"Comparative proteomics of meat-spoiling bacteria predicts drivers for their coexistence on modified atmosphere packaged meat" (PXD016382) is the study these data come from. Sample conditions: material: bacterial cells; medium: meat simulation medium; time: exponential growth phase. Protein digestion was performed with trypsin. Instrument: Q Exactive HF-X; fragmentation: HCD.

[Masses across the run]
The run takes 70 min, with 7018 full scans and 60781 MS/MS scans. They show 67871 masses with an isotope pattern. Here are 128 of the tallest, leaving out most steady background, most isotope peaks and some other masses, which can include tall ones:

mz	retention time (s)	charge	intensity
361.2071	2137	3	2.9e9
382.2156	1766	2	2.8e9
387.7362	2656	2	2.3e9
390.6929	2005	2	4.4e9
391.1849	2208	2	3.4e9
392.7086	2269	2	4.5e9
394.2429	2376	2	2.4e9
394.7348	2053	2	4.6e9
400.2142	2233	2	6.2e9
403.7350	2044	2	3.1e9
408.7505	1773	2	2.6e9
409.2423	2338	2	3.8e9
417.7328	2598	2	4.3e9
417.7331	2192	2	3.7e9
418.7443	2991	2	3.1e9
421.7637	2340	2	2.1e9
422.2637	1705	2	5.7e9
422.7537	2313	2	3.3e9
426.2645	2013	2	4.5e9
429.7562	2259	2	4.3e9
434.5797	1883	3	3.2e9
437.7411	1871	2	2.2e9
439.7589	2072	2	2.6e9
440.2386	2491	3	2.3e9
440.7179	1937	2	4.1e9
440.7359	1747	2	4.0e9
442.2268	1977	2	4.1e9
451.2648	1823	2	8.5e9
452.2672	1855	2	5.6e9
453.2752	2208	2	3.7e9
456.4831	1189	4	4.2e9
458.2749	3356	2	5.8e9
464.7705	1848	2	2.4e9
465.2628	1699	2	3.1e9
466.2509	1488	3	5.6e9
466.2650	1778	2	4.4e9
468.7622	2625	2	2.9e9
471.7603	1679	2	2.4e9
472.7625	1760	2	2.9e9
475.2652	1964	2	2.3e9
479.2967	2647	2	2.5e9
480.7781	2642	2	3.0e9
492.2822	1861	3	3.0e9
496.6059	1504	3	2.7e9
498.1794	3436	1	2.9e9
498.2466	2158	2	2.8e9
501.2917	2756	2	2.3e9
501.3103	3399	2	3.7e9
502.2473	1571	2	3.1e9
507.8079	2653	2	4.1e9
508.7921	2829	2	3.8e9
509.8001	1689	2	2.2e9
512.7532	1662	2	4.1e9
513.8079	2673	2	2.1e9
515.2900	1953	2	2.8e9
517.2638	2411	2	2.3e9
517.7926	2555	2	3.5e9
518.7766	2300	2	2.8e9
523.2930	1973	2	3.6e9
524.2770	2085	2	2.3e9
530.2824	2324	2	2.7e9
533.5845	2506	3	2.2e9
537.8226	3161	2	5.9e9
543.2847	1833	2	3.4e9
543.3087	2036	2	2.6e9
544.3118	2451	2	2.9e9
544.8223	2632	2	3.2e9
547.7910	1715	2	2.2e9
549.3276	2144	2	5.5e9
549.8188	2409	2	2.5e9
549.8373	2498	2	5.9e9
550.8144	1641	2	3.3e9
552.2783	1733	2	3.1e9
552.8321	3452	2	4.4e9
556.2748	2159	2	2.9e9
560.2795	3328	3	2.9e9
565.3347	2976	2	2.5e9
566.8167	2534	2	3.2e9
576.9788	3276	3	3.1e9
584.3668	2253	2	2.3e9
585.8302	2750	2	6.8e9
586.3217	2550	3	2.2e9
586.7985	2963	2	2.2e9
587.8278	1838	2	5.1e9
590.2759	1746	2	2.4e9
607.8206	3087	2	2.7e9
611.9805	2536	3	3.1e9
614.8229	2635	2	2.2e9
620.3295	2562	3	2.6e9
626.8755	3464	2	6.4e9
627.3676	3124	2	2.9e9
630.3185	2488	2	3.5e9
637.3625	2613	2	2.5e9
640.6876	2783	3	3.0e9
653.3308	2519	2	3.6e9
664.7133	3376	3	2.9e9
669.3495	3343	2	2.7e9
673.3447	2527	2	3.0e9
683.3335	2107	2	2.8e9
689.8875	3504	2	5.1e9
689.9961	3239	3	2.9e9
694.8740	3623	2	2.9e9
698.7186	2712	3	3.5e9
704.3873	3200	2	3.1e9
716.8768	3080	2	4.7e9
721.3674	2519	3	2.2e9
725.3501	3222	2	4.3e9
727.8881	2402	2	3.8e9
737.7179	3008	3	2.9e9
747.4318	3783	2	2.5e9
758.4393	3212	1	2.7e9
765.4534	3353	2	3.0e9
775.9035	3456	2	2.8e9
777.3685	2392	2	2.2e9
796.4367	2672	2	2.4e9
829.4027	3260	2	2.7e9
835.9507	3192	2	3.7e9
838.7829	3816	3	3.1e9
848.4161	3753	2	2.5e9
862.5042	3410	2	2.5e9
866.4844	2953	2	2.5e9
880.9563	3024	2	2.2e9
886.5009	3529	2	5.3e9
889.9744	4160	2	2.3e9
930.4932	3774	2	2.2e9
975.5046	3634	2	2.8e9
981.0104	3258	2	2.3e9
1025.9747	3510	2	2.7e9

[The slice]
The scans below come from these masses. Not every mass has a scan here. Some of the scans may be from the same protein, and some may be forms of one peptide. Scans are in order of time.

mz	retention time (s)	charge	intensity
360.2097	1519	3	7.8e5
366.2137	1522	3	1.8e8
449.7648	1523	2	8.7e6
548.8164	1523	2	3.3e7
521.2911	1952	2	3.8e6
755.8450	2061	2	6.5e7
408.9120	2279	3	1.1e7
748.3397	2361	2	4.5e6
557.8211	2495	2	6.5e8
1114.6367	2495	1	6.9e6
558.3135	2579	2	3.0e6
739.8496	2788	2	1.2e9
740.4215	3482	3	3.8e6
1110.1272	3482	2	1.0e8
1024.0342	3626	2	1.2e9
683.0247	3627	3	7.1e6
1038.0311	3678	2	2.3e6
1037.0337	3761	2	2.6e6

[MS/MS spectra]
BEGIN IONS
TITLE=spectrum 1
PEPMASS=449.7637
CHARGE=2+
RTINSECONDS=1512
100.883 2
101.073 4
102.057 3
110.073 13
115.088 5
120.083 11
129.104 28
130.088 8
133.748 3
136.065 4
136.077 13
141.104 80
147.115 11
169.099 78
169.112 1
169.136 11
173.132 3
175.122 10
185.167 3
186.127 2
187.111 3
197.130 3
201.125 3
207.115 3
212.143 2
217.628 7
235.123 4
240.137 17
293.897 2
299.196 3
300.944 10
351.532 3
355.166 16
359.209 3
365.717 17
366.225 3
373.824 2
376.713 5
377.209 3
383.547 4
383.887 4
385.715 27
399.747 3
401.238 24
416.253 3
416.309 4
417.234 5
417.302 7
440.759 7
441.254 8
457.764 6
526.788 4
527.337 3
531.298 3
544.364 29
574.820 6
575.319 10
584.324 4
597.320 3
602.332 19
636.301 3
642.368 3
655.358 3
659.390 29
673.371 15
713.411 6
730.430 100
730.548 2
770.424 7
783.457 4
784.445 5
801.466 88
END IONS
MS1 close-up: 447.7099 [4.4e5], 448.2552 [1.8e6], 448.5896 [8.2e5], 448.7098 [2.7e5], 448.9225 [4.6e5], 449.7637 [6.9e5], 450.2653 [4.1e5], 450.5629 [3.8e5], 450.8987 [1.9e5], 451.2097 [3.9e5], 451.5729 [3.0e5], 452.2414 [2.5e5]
Peptide: PAADQLRK - secure, 99%
Marked peaks:
- y1, 147.115
- y4, 544.364
- y5, 659.390
- y6, 730.430
- y6 2+, 365.717
- y7, 801.466
- y7 2+, 401.238
- b2, 169.099
- b3, 240.137
- b4, 355.166
- b7 2+, 376.713
- y1-H2O, 129.104
- y1-NH3, 130.088
- y4-NH3, 527.337
- y5-NH3, 642.368
- y7-H2O, 783.457
- y7-NH3, 784.445
- a2, 141.104
- a3, 212.143
- p-H2O 2+, 440.759
- p-NH3 2+, 441.254
- imm Q, 101.073

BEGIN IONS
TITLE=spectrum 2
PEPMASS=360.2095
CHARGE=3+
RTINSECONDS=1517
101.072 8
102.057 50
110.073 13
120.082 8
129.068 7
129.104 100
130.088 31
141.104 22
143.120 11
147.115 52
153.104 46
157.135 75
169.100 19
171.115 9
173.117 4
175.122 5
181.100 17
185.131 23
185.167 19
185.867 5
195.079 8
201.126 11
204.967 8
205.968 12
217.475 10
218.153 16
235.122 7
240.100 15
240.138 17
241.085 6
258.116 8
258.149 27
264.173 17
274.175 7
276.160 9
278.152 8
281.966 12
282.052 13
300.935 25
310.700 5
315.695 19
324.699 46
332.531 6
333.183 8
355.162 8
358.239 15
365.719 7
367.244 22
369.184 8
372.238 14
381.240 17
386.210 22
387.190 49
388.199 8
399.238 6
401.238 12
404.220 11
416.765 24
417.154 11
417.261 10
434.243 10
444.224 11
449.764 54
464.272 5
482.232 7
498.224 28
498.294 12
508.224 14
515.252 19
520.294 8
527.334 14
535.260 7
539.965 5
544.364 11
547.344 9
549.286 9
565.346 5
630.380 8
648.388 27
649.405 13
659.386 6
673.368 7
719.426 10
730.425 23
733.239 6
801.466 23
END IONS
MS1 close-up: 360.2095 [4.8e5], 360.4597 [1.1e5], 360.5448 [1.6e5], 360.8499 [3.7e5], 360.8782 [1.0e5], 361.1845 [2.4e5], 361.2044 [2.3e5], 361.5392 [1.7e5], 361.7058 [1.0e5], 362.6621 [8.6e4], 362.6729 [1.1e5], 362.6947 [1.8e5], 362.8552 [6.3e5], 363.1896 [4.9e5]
Against scan 1, this peptide measures about 180.09 Da heavier. Shared peaks include that scan's y1, y4, y5, y6, y6 2+, y7 and y7 2+. Shifted by that mass: scan 1's b4 to 535.260 (b6 here).
Peptide: T(-h2o)PPAADQLRK - probable, 90%
Marked peaks:
- y1, 147.115
- y4, 544.364
- y5, 659.386
- y6, 730.425
- y6 2+, 365.719
- y7, 801.466
- y7 2+, 401.238
- y8 2+, 449.764
- y9 2+, 498.294
- y9 3+, 332.531
- b2, 181.100
- b3, 278.152
- b6, 535.260
- y1-H2O, 129.104
- y1-NH3, 130.088
- y4-NH3, 527.334
- y4-NH3 2+, 264.173
- a2, 153.104
- int PAA, 240.138
- imm Q, 101.072

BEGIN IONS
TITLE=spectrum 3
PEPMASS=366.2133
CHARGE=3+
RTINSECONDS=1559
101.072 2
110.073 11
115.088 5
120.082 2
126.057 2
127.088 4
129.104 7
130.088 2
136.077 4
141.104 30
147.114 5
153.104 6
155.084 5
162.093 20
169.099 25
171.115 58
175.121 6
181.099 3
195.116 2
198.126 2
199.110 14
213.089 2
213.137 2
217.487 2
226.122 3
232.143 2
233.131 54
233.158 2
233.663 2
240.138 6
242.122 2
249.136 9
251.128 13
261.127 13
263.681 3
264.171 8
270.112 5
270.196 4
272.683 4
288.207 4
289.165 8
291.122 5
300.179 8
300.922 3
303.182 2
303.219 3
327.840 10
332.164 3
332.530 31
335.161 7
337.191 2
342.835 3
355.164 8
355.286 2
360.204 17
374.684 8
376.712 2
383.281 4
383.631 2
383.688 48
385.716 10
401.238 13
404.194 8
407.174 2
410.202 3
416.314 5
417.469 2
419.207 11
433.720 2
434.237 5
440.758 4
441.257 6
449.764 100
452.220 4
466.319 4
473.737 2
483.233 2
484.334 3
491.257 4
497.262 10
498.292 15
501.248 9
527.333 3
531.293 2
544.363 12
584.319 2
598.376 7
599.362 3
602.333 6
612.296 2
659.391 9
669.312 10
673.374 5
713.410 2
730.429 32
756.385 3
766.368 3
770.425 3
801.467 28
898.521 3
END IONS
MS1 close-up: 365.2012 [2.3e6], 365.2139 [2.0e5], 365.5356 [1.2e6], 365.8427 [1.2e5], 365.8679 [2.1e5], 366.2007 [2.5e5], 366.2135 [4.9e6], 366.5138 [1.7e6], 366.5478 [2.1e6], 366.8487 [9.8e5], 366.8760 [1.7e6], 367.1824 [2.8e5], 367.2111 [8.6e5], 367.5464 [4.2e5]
Relative to scan 2, this peptide measures about 18.01 Da heavier. The peaks in common include that scan's y4, y5, y6, y7, y7 2+, y8 2+, y9 2+ and y9 3+. Moved by the same mass: scan 2's b2 to 199.110.
Peptide: TPPAADQLRK - secure, 99%
Marked peaks:
- y1, 147.114
- y2, 303.219
- y4, 544.363
- y4 2+, 272.683
- y5, 659.391
- y6, 730.429
- y7, 801.467
- y7 2+, 401.238
- y8, 898.521
- y8 2+, 449.764
- y8 3+, 300.179
- y9 2+, 498.292
- y9 3+, 332.530
- b2, 199.110
- y1-H2O, 129.104
- y1-NH3, 130.088
- y4-NH3, 527.333
- y4-NH3 2+, 264.171
- y8-H2O 2+, 440.758
- b2-H2O, 181.099
- a2, 171.115
- int PAA, 240.138
- int PPAA, 337.191
- int PAAD, 355.164
- int PPAAD, 452.220
- imm Q, 101.072

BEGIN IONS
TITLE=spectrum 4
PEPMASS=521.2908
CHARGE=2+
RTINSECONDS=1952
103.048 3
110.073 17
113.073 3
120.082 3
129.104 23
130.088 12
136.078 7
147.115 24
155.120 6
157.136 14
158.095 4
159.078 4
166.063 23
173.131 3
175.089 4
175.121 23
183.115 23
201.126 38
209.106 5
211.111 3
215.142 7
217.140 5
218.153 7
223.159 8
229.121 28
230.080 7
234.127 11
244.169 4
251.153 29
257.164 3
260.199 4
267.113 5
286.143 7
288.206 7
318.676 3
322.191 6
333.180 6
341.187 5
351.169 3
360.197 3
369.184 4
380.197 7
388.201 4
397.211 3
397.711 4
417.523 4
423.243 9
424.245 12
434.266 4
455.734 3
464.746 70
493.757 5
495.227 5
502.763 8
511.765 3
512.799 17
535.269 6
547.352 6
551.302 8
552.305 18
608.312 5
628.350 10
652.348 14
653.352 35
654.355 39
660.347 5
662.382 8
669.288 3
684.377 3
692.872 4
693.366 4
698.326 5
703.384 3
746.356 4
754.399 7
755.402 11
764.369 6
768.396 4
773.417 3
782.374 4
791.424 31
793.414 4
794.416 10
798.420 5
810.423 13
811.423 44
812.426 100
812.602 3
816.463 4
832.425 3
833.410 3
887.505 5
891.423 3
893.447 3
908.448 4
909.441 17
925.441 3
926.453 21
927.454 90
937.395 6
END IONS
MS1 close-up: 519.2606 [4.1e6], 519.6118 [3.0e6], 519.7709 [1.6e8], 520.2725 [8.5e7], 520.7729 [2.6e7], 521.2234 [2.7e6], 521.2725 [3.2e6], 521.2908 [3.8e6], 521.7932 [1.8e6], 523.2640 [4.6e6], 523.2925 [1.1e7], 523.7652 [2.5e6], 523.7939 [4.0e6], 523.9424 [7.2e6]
Peptide: unidentified

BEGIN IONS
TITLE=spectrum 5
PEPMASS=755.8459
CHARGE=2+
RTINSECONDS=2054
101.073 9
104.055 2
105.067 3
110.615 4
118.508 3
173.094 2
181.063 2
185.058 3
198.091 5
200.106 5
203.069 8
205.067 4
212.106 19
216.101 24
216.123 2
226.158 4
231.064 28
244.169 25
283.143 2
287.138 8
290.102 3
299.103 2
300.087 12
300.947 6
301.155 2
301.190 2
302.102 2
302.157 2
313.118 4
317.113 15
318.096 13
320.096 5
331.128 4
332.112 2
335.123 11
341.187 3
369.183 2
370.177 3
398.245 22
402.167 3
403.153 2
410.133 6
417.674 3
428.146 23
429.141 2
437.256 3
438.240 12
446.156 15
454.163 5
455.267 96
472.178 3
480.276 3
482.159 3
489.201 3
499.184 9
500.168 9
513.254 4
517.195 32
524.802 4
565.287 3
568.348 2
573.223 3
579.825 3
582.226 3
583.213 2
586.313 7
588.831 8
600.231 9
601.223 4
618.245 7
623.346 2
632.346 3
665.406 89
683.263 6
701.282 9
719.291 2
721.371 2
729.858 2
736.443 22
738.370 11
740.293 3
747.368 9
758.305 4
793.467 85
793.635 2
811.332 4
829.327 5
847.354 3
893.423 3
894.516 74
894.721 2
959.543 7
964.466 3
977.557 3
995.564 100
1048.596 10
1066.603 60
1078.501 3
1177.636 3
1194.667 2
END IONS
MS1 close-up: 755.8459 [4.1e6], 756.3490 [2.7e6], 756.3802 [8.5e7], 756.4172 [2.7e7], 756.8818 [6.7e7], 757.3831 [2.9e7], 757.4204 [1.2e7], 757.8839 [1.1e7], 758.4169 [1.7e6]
Peptide: M(ox)GDLNANDVTAAM(ox)R - probable, 90%
Marked peaks:
- y5, 565.287
- y8, 893.423
- y9, 964.466
- y10, 1078.501
- b2, 205.067
- b3, 320.096
- b6, 618.245
- b8, 847.354
- b4-CH4SO, 369.183
- b6-NH3, 601.223
- b8-H2O, 829.327
- imm M, 104.055
Apparently also in the isolation window: DDSQATTGAPLGPGPK, charge 2, m/z 756.38; its peaks: b2 231.064, y2 244.169, y3 301.190, b3 318.096, y4 398.245, b4 446.156, y5 455.267, b5 517.195, y7 665.406, b7 719.291, y8 736.443, y9 793.467, y10 894.516, y11 995.564, y12 1066.603, y13 1194.667

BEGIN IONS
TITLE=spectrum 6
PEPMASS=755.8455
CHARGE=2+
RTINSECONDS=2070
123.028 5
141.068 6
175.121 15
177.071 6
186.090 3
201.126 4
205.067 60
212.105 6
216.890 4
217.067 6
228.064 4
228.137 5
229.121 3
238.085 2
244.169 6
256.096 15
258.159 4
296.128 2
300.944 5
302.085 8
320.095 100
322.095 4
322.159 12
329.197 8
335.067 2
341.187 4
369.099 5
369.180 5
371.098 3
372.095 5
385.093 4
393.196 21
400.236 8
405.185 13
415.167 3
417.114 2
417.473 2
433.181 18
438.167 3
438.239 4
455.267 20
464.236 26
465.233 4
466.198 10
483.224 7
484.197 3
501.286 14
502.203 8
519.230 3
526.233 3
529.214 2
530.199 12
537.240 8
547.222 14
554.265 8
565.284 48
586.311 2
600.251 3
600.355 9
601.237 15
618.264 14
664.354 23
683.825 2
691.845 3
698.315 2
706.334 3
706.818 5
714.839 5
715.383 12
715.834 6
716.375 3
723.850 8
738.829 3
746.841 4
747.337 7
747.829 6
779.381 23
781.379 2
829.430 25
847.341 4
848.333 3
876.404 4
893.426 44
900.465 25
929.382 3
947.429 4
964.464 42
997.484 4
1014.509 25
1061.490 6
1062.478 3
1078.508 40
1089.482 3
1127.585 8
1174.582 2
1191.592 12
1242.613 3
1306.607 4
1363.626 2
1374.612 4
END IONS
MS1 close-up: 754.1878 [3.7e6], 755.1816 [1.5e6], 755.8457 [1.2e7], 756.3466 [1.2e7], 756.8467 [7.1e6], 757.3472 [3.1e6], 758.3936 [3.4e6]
Same precursor as scan 5 and at about the same time. Shared peaks include that scan's b2, b3, b8, y5, y8, y9 and y10.
Peptide: M(ox)GDLNANDVTAAM(ox)R - secure, 99%
Marked peaks:
- y1, 175.121
- y2, 322.159
- y3, 393.196
- y4, 464.236
- y5, 565.284
- y6, 664.354
- y7, 779.381
- y8, 893.426
- y9, 964.464
- y10, 1078.508
- y11, 1191.592
- b2, 205.067
- b3, 320.095
- b4, 433.181
- b5, 547.222
- b6, 618.264
- b8, 847.341
- y2-CH4SO, 258.159
- y3-CH4SO, 329.197
- y4-CH4SO, 400.236
- y5-CH4SO, 501.286
- y6-CH4SO, 600.355
- y7-CH4SO, 715.383
- y8-CH4SO, 829.430
- y8-NH3, 876.404
- y9-CH4SO, 900.465
- y9-NH3, 947.429
- y10-CH4SO, 1014.509
- y10-NH3, 1061.490
- b2-CH4SO, 141.068
- b3-CH4SO, 256.096
- b3-H2O, 302.085
- b4-CH4SO, 369.180
- b4-H2O, 415.167
- b5-CH4SO, 483.224
- b5-H2O, 529.214
- b5-NH3, 530.199
- b6-CH4SO, 554.265
- b6-H2O, 600.251
- b6-NH3, 601.237
- b9-NH3, 929.382
- a2, 177.071
- a4, 405.185
- a5, 519.230
- p-CH4SO 2+, 723.850
- p-H2O 2+, 746.841
- p-NH3 2+, 747.337
- int NA, 186.090
- int VT, 201.126
- int LN, 228.137
- int DL, 229.121

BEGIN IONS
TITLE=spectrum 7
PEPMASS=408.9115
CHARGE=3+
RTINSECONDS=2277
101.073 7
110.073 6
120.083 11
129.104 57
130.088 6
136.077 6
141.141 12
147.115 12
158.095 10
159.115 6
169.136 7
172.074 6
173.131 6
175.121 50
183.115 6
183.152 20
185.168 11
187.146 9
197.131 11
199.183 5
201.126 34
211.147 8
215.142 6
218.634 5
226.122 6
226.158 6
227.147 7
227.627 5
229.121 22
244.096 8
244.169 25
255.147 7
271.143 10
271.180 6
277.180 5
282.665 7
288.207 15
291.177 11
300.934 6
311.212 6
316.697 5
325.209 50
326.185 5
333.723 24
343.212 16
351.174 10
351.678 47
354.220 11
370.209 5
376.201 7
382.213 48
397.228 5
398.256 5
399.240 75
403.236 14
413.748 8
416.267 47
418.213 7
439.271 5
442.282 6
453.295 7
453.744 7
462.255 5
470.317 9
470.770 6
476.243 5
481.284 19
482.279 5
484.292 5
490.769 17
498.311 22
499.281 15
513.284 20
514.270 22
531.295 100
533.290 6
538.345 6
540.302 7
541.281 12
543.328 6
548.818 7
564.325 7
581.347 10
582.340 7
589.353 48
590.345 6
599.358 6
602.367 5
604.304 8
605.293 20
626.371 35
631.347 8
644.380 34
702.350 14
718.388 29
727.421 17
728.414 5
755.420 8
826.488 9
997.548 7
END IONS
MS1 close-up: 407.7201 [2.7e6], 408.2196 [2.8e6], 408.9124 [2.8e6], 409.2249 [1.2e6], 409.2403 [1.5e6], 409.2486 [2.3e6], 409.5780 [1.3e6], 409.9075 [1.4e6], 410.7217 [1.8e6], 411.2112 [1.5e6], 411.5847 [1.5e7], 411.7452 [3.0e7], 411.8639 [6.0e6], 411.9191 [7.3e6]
Peptide: KVGNVT(-h2o)LDQIR - probable, 85%
Marked peaks:
- y1, 175.121
- y2, 288.207
- y3, 416.267
- y4, 531.295
- y5, 644.380
- y6, 727.421
- y7, 826.488
- y7 2+, 413.748
- y8 2+, 470.770
- y9, 997.548
- y9 2+, 499.281
- y10 2+, 548.818
- b4, 399.240
- b5, 498.311
- b6, 581.347
- b6 2+, 291.177
- y1-NH3, 158.095
- y2-NH3, 271.180
- y3-H2O, 398.256
- y4-H2O, 513.284
- y4-NH3, 514.270
- y5-H2O, 626.371
- y8-NH3 2+, 462.255
- y9-NH3 2+, 490.769
- y10-NH3 2+, 540.302
- b2-NH3, 211.147
- b4-NH3, 382.213
- b5-NH3, 481.284
- b6-NH3, 564.325
- b6-NH3 2+, 282.665
- a5, 470.317
- p-NH3 3+, 403.236
- int T(-h2o)L-CO, 169.136
- int GN, 172.074
- int VT(-h2o), 183.115
- int T(-h2o)L, 197.131
- int LD-CO, 201.126
- int LD, 229.121
- int DQ, 244.096
- int VGN, 271.143
- imm Q, 101.073

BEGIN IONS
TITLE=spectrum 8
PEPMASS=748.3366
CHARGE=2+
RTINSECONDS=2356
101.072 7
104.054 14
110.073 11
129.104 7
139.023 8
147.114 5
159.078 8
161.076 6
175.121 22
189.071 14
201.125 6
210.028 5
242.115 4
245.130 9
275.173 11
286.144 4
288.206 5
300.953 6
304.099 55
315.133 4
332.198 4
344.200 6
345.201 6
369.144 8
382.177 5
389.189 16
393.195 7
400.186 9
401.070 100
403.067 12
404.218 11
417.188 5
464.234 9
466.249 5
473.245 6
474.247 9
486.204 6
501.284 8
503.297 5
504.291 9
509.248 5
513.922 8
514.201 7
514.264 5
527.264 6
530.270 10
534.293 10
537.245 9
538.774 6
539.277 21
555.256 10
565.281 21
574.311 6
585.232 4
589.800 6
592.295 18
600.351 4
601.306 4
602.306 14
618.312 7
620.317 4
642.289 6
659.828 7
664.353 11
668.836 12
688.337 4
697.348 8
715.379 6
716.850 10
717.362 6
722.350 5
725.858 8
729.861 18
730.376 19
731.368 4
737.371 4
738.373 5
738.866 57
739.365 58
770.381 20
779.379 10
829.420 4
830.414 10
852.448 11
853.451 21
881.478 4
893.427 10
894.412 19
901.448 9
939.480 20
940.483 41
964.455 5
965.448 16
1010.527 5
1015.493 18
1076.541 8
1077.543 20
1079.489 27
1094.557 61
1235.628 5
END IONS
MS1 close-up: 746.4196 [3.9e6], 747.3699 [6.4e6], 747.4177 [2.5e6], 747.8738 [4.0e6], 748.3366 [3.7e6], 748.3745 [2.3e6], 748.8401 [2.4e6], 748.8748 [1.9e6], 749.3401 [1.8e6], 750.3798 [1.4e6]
Compared with scan 6, this peptide measures about 15.02 Da lighter. Recurring here: scan 6's y1, y3, y4, y5, y6 and y7.
Peptide: MGDLNAN(deam)DVTAAM(ox)R - secure, 98%
Marked peaks:
- y1, 175.121
- y3, 393.195
- y4, 464.234
- y5, 565.281
- y6, 664.353
- y7, 779.379
- y8, 894.412
- y9, 965.448
- y10, 1079.489
- b2, 189.071
- b3, 304.099
- b4, 417.188
- y5-CH4SO, 501.284
- y6-CH4SO, 600.351
- y7-CH4SO, 715.379
- y8-CH4SO, 830.414
- y9-CH4SO, 901.448
- y10-CH4SO, 1015.493
- b5-NH3, 514.201
- a2, 161.076
- a4, 389.189
- int GDL, 286.144
- int GDLN, 400.186
- imm M, 104.054

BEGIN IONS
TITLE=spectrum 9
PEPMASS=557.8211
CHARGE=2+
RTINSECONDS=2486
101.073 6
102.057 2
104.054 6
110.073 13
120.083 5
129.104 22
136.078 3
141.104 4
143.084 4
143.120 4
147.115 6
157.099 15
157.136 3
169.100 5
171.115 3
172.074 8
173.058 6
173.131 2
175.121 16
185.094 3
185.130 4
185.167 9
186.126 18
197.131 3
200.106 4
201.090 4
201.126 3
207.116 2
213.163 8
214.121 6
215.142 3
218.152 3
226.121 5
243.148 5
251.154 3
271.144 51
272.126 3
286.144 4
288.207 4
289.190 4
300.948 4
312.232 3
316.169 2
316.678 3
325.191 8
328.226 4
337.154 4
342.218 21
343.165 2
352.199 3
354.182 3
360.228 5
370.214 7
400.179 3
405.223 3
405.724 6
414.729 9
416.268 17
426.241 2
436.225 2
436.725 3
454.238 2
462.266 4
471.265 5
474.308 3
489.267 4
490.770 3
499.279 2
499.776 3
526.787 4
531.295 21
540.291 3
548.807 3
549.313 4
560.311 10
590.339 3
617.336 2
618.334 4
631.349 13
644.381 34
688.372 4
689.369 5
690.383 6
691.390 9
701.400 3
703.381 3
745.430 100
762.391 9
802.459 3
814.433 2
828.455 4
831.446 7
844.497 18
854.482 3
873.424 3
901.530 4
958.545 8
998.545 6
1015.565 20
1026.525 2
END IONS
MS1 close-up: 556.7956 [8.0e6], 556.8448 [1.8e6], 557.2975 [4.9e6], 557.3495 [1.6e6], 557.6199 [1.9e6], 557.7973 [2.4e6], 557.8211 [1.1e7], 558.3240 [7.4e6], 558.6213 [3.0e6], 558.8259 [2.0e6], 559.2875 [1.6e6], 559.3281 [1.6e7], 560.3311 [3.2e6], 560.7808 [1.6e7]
Compared with scan 7, this peptide measures about 110.09 Da lighter. Recurring here: that scan's y1, y2, y3, y4 and y5. Moved by the same mass: scan 7's b6 to 471.265 (b5 here).
Peptide: VGNVTLDQIR - secure, 99%
Marked peaks:
- y1, 175.121
- y2, 288.207
- y3, 416.268
- y4, 531.295
- y5, 644.381
- y6, 745.430
- y7, 844.497
- y8, 958.545
- y9, 1015.565
- b2, 157.099
- b3, 271.144
- b4, 370.214
- b5, 471.265
- y9-NH3, 998.545
- y9-H2O 2+, 499.279
- y9-NH3 2+, 499.776
- b4-H2O, 352.199
- b5-NH3, 454.238
- a2, 129.104
- a3, 243.148
- a4, 342.218
- p-NH3 2+, 549.313
- int GN, 172.074
- int VT-CO, 173.131
- int NV-CO, 186.126
- int TL-H2O, 197.131
- int VT, 201.126
- int NV, 214.121
- int TL, 215.142
- imm Q, 101.073

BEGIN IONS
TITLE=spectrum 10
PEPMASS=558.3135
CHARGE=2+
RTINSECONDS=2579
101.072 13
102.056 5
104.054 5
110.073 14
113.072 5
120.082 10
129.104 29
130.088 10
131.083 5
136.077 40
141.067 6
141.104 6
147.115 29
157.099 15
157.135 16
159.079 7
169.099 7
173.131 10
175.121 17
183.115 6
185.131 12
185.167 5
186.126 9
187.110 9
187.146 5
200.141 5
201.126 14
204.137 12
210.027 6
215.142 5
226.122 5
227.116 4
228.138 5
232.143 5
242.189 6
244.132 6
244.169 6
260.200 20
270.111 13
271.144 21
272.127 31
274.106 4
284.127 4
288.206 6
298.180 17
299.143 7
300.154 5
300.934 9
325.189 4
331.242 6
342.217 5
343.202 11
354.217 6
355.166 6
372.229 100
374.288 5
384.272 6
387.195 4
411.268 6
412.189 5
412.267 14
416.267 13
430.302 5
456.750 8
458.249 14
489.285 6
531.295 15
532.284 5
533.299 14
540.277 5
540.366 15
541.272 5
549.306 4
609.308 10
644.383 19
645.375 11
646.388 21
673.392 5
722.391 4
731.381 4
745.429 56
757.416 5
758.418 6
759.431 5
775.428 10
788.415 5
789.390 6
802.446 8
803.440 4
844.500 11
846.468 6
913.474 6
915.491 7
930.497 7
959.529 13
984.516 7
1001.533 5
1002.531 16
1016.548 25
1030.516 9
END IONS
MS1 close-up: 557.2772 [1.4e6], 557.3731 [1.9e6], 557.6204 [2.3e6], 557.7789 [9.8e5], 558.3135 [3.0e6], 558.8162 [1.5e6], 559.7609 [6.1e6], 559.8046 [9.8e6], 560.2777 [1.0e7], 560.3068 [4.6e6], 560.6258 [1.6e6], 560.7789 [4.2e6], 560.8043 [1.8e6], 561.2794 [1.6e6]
Compared with scan 9, the neutral mass is about 0.98 Da heavier. Shared peaks include that scan's b2, y1, y2, y3, y4, y5, y6 and y7. Moved by the same mass: scan 9's b3 to 272.127, y8 to 959.529, y9 to 1016.548.
Peptide: VGN(deam)VTLDQIR - secure, 99%
Marked peaks:
- y1, 175.121
- y2, 288.206
- y3, 416.267
- y4, 531.295
- y5, 644.383
- y6, 745.429
- y7, 844.500
- y8, 959.529
- y9, 1016.548
- b2, 157.099
- b3, 272.127
- a2, 129.104
- a3, 244.132
- p-H2O 2+, 549.306
- imm Q, 101.072

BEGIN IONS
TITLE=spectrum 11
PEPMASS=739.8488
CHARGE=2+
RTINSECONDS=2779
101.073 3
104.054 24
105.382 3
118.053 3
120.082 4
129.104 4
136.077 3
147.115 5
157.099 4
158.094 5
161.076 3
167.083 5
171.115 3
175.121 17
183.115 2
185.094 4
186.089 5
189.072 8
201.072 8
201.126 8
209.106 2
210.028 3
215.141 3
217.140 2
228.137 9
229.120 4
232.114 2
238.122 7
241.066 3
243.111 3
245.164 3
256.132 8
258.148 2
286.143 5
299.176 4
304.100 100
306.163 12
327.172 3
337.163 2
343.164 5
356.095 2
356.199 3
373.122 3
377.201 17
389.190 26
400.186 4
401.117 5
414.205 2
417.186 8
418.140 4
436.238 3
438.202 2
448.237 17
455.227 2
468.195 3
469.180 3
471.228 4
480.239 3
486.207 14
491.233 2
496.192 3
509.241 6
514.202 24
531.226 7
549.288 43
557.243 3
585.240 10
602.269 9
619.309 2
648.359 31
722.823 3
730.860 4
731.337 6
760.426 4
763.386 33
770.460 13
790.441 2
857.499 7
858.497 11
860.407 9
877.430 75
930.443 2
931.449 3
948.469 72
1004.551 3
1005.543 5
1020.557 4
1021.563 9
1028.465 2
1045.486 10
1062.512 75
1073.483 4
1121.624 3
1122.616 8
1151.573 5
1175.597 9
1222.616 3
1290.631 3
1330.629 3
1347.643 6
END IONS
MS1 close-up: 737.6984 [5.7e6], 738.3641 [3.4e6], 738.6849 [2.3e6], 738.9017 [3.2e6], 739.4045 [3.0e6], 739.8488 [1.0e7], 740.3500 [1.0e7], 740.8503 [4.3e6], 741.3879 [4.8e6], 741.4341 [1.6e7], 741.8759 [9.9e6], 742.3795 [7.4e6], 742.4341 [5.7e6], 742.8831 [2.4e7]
Against scan 8, the neutral mass is about 16.98 Da lighter. The peaks in common include scan 8's b2, b3, b4 and y1. Moved by the same mass: that scan's y8 to 877.430, y9 to 948.469, y10 to 1062.512.
Peptide: MGDLNANDVTAAMR - secure, 99%
Marked peaks:
- y1, 175.121
- y2, 306.163
- y3, 377.201
- y4, 448.237
- y5, 549.288
- y6, 648.359
- y7, 763.386
- y8, 877.430
- y9, 948.469
- y10, 1062.512
- y11, 1175.597
- y12, 1290.631
- y13, 1347.643
- b2, 189.072
- b3, 304.100
- b4, 417.186
- b5, 531.226
- b6, 602.269
- y1-NH3, 158.094
- y8-NH3, 860.407
- y9-NH3, 931.449
- y10-NH3, 1045.486
- y13-NH3, 1330.629
- b5-NH3, 514.202
- b6-NH3, 585.240
- a2, 161.076
- a4, 389.190
- p-NH3 2+, 731.337
- int VT-H2O, 183.115
- int NA, 186.089
- int VT, 201.126
- int DL, 229.120
- int GDL, 286.143
- int LNA, 299.176
- int DLN, 343.164
- int GDLN, 400.186
- int DLNA, 414.205
- imm M, 104.054
Apparently also in the isolation window: IGGQTYSPGSALGLR, charge 2, m/z 738.90; its peaks: b2 171.115, b3 228.137, b4 356.199, y8 770.460, y9 857.499, y10 1020.557

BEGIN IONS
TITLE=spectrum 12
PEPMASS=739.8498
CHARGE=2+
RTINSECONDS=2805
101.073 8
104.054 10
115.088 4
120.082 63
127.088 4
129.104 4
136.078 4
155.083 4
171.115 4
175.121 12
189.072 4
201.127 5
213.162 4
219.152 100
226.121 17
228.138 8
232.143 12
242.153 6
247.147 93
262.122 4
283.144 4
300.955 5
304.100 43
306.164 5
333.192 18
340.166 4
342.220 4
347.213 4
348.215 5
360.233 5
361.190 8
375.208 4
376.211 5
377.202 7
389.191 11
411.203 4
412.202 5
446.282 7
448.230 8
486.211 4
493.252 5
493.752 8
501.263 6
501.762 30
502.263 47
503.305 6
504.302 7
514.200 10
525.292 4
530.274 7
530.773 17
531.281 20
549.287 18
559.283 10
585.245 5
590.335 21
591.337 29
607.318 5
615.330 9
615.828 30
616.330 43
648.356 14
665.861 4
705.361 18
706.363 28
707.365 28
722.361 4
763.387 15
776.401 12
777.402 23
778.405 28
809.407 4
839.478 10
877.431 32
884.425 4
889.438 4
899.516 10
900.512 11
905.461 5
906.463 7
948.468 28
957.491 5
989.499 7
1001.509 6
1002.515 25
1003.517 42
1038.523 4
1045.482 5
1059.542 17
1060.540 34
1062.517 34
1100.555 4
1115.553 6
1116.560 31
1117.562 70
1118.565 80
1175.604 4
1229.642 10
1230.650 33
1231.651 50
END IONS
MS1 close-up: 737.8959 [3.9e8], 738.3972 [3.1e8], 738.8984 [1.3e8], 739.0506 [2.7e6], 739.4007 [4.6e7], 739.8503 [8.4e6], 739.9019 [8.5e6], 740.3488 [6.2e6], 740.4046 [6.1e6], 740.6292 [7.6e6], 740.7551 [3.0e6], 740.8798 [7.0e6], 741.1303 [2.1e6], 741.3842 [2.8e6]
Same precursor as scan 11 and at about the same time. Shared peaks include scan 11's y3, y5, y6, y7, y8, y9, y10 and y11.
Peptide: MGDLNANDVTAAMR - secure, 99%
Marked peaks:
- y1, 175.121
- y2, 306.164
- y3, 377.202
- y5, 549.287
- y6, 648.356
- y7, 763.387
- y8, 877.431
- y9, 948.468
- y10, 1062.517
- y11, 1175.604
- b2, 189.072
- b3, 304.100
- y5-H2O, 531.281
- y10-NH3, 1045.482
- b5-NH3, 514.200
- b6-NH3, 585.245
- imm M, 104.054

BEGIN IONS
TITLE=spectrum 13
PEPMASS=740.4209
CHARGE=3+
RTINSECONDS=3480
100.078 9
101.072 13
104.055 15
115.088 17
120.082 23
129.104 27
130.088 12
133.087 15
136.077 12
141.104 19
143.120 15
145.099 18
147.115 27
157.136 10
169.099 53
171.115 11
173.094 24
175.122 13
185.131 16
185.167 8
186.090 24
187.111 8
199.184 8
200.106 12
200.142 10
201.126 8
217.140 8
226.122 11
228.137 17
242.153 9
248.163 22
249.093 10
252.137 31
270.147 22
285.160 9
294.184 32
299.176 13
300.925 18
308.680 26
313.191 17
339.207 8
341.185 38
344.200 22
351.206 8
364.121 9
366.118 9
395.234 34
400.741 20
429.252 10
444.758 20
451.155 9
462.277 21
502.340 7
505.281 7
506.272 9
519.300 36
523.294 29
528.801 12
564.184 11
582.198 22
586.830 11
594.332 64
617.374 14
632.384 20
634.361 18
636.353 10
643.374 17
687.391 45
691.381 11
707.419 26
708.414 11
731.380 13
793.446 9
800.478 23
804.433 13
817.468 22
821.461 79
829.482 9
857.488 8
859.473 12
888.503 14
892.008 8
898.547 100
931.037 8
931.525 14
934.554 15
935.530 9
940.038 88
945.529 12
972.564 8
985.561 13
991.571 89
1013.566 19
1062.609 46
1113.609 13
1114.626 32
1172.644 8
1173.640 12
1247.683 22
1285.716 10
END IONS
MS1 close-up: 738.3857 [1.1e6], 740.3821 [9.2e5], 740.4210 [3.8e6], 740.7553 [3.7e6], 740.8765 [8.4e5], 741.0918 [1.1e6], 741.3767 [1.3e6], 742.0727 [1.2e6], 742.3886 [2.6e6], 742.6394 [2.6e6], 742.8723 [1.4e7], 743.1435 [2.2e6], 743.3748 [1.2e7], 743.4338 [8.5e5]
Peptide: ATPAPPVGPALGQAGINIAQFTK - secure, 99%
Marked peaks:
- y1, 147.115
- y2, 248.163
- y3, 395.234
- y4, 523.294
- y5, 594.332
- y6, 707.419
- y7, 821.461
- y8, 934.554
- y9, 991.571
- y10, 1062.609
- y12, 1247.683
- y16 2+, 793.446
- y19 2+, 940.038
- b2, 173.094
- b3, 270.147
- b4, 341.185
- b7, 634.361
- b8, 691.381
- b10, 859.473
- b11, 972.564
- b15, 1285.716
- y1-H2O, 129.104
- y1-NH3, 130.088
- y4-H2O, 505.281
- y4-NH3, 506.272
- y7-NH3, 804.433
- y11-NH3, 1173.640
- y11-H2O 2+, 586.830
- y19-H2O 2+, 931.037
- y19-NH3 2+, 931.525
- b3-H2O, 252.137
- a2, 145.099
- a3, 242.153
- a4, 313.191
- int PA-CO, 141.104
- int LG-CO, 143.120
- int AL-CO, 157.136
- int PA, 169.099
- int LG, 171.115
- int AL, 185.131
- int GQ, 186.090
- int QA, 200.106
- int IN-CO, 200.142
- int GPA, 226.122
- int IN, 228.137
- int GIN, 285.160
- int PPV, 294.184
- int LGQ, 299.176
- int GPAL, 339.207
- int PPVG, 351.206
- int PAPPV, 462.277
- int PAPPVG, 519.300
- imm Q, 101.072
- imm F, 120.082

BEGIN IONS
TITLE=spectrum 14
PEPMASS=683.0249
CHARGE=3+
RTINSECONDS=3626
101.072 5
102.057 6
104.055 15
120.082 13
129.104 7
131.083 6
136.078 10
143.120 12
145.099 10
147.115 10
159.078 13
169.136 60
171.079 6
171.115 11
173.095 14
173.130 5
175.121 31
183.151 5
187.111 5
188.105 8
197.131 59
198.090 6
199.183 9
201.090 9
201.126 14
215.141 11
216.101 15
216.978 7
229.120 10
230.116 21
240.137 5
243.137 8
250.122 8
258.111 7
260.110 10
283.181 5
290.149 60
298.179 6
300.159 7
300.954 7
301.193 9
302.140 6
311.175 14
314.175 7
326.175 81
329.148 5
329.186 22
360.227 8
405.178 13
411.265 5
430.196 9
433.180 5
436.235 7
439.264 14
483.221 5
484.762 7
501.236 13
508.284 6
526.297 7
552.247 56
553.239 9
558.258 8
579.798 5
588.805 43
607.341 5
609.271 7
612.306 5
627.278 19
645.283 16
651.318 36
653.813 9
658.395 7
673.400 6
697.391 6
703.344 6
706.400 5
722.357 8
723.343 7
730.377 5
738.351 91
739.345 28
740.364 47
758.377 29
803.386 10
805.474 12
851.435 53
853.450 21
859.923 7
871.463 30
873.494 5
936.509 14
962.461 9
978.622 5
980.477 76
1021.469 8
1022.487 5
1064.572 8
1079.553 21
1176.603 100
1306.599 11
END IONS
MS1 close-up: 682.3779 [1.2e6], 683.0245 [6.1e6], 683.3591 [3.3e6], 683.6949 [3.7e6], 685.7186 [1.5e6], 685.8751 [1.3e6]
Peptide: TAEQAGSIIPVEISVFDDR - secure, 99%
Marked peaks:
- y1, 175.121
- y2, 290.149
- y3, 405.178
- y4, 552.247
- y5, 651.318
- y6, 738.351
- y7, 851.435
- y8, 980.477
- y9, 1079.553
- y10, 1176.603
- y10 2+, 588.805
- b2, 173.095
- b3, 302.140
- b4, 430.196
- b5, 501.236
- b6, 558.258
- b8, 758.377
- b9, 871.463
- y8-H2O, 962.461
- y10-H2O 2+, 579.798
- b5-H2O, 483.221
- b7-H2O, 627.278
- b8-H2O, 740.364
- b9-H2O, 853.450
- a2, 145.099
- a8, 730.377
- int PV-CO, 169.136
- int SI-CO, 173.130
- int SV, 187.111
- int PV, 197.131
- int AGS-H2O, 198.090
- int AE, 201.090
- int SI, 201.126
- int EI-CO, 215.141
- int AGS, 216.101
- int VE, 229.120
- int EQ-CO, 230.116
- int EI, 243.137
- int EQ, 258.111
- int PVE, 326.175
- int AEQ, 329.148
- int AGSI, 329.186
- int SIIP, 411.265
- int IPVE, 439.264
- int PVEIS, 526.297
- imm Q, 101.072
- imm E, 102.057
- imm F, 120.082

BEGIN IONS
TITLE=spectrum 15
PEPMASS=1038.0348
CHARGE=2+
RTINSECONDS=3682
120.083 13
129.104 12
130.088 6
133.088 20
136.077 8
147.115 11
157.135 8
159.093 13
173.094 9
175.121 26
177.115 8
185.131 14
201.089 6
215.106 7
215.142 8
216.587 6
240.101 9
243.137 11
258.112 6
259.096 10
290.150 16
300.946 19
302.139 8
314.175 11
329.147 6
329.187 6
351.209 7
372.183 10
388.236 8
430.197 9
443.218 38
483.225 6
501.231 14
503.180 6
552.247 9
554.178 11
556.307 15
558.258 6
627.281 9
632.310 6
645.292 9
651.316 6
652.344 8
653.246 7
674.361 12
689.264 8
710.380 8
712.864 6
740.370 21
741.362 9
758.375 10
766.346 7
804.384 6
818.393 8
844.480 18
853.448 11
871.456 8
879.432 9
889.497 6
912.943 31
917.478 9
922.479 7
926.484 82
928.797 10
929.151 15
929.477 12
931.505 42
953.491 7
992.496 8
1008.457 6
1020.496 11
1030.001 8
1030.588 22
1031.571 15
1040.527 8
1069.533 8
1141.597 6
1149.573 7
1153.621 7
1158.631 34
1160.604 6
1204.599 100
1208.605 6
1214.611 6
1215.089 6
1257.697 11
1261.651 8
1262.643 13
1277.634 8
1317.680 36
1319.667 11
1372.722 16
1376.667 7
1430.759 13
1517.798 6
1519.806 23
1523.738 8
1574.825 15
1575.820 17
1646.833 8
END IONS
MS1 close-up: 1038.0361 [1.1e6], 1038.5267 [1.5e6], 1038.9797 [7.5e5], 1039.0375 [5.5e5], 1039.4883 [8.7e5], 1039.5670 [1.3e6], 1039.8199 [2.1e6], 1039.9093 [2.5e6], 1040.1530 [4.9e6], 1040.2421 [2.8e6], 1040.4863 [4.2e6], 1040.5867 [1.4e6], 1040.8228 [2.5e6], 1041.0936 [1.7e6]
Compared with scan 14, this peptide measures about 28.00 Da heavier. Recurring here: that scan's b5, b6, b8, b9, y1, y2, y4 and y5. Moved by the same mass: that scan's y6 to 766.346, y7 to 879.432, y10 to 1204.599.
Peptide: TAEQAGSIIPVEIS(fo)VFDDR - probable, 90%
Marked peaks:
- y1, 175.121
- y2, 290.150
- y4, 552.247
- y5, 651.316
- y6, 766.346
- y7, 879.432
- y10, 1204.599
- y11, 1317.680
- y12, 1430.759
- y13, 1517.798
- y14, 1574.825
- b2, 173.094
- b3, 302.139
- b4, 430.197
- b5, 501.231
- b6, 558.258
- b7, 645.292
- b8, 758.375
- b9, 871.456
- b5-H2O, 483.225
- b7-H2O, 627.281
- b8-H2O, 740.370
- b9-H2O, 853.448
- int AEQ, 329.147
- int AGSI, 329.187
- imm F, 120.083
- y14 iso1, 1575.820

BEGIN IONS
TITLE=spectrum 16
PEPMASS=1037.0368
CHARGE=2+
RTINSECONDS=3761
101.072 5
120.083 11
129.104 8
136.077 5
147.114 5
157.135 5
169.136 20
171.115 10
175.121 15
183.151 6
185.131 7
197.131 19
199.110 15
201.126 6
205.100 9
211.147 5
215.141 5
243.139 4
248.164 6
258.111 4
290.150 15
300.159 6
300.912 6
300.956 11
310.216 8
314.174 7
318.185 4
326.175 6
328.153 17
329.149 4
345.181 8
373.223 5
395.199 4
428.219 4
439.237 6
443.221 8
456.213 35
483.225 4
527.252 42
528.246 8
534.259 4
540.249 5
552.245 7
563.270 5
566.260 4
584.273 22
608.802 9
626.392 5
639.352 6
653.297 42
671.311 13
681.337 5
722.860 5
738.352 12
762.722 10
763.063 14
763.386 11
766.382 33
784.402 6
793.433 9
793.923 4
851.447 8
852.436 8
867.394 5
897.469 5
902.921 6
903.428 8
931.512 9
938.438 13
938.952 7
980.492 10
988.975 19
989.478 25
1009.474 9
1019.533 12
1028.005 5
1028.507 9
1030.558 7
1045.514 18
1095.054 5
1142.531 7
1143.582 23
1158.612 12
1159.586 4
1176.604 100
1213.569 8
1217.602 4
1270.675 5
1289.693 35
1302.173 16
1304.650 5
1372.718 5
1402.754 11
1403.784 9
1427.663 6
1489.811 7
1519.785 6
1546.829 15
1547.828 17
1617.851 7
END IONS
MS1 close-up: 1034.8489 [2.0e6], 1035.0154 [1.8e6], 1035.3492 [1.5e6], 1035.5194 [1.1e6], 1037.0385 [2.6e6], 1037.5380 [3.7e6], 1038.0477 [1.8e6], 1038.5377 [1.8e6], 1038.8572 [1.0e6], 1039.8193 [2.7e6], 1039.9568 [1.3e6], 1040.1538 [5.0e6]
Against scan 14, this peptide measures about 26.01 Da heavier. Recurring here: that scan's y1, y2, y4, y6, y7, y8 and y10. Moved by the same mass: scan 14's b3 to 328.153, b4 to 456.213, b5 to 527.252, b6 to 584.273, b8 to 784.402.
Peptide: (+26)-TAEQAGSIIPVEISVFDDR - probable, 85%
Marked peaks:
- y1, 175.121
- y2, 290.150
- y4, 552.245
- y6, 738.352
- y7, 851.447
- y8, 980.492
- y10, 1176.604
- y11, 1289.693
- y12, 1402.754
- y13, 1489.811
- y14, 1546.829
- y15, 1617.851
- b2, 199.110
- b3, 328.153
- b4, 456.213
- b5, 527.252
- b6, 584.273
- b7, 671.311
- b8, 784.402
- b9, 897.469
- y10-H2O, 1158.612
- y10-NH3, 1159.586
- b6-H2O, 566.260
- b7-H2O, 653.297
- b8-H2O, 766.382
- a2, 171.115
- a3, 300.159
- a4, 428.219
- int PV-CO, 169.136
- int IP-CO, 183.151
- int PV, 197.131
- int SI, 201.126
- int IP, 211.147
- int EI-CO, 215.141
- int EI, 243.139
- int EQ, 258.111
- int IPV, 310.216
- int PVE, 326.175
- int AEQ, 329.149
- imm Q, 101.072
- imm F, 120.083
- y14 iso1, 1547.828

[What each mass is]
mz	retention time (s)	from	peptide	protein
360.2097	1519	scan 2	T(-h2o)PPAADQLRK	rplK
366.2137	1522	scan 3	TPPAADQLRK	rplK
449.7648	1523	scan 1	PAADQLRK	rplK
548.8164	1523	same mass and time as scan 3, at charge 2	TPPAADQLRK	rplK
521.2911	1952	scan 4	unassigned	-
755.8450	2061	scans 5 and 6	M(ox)GDLNANDVTAAM(ox)R	rplK
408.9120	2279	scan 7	KVGNVT(-h2o)LDQIR	rplK
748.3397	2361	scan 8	MGDLNAN(deam)DVTAAM(ox)R	rplK
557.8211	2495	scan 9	VGNVTLDQIR	rplK
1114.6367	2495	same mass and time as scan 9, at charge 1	VGNVTLDQIR	rplK
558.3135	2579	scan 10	VGN(deam)VTLDQIR	rplK
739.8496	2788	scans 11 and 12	MGDLNANDVTAAMR	rplK
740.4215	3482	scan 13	ATPAPPVGPALGQAGINIAQFTK	rplK
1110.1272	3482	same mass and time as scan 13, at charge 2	ATPAPPVGPALGQAGINIAQFTK	rplK
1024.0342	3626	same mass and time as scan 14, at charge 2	TAEQAGSIIPVEISVFDDR	rplK
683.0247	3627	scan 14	TAEQAGSIIPVEISVFDDR	rplK
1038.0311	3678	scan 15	TAEQAGSIIPVEIS(fo)VFDDR	rplK
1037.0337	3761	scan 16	(+26)-TAEQAGSIIPVEISVFDDR	rplK

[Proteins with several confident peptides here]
- Scans 1, 2, 3, 5, 6, 7, 8, 9, 10, 11, 12, 13, 14, 15 and 16: 7 peptides of Large ribosomal subunit protein uL11 (rplK, A0AB35G1E5). These scans cover residues 18-40, 46-64, 72-81, 94-104 and 111-124 of its 154 residues.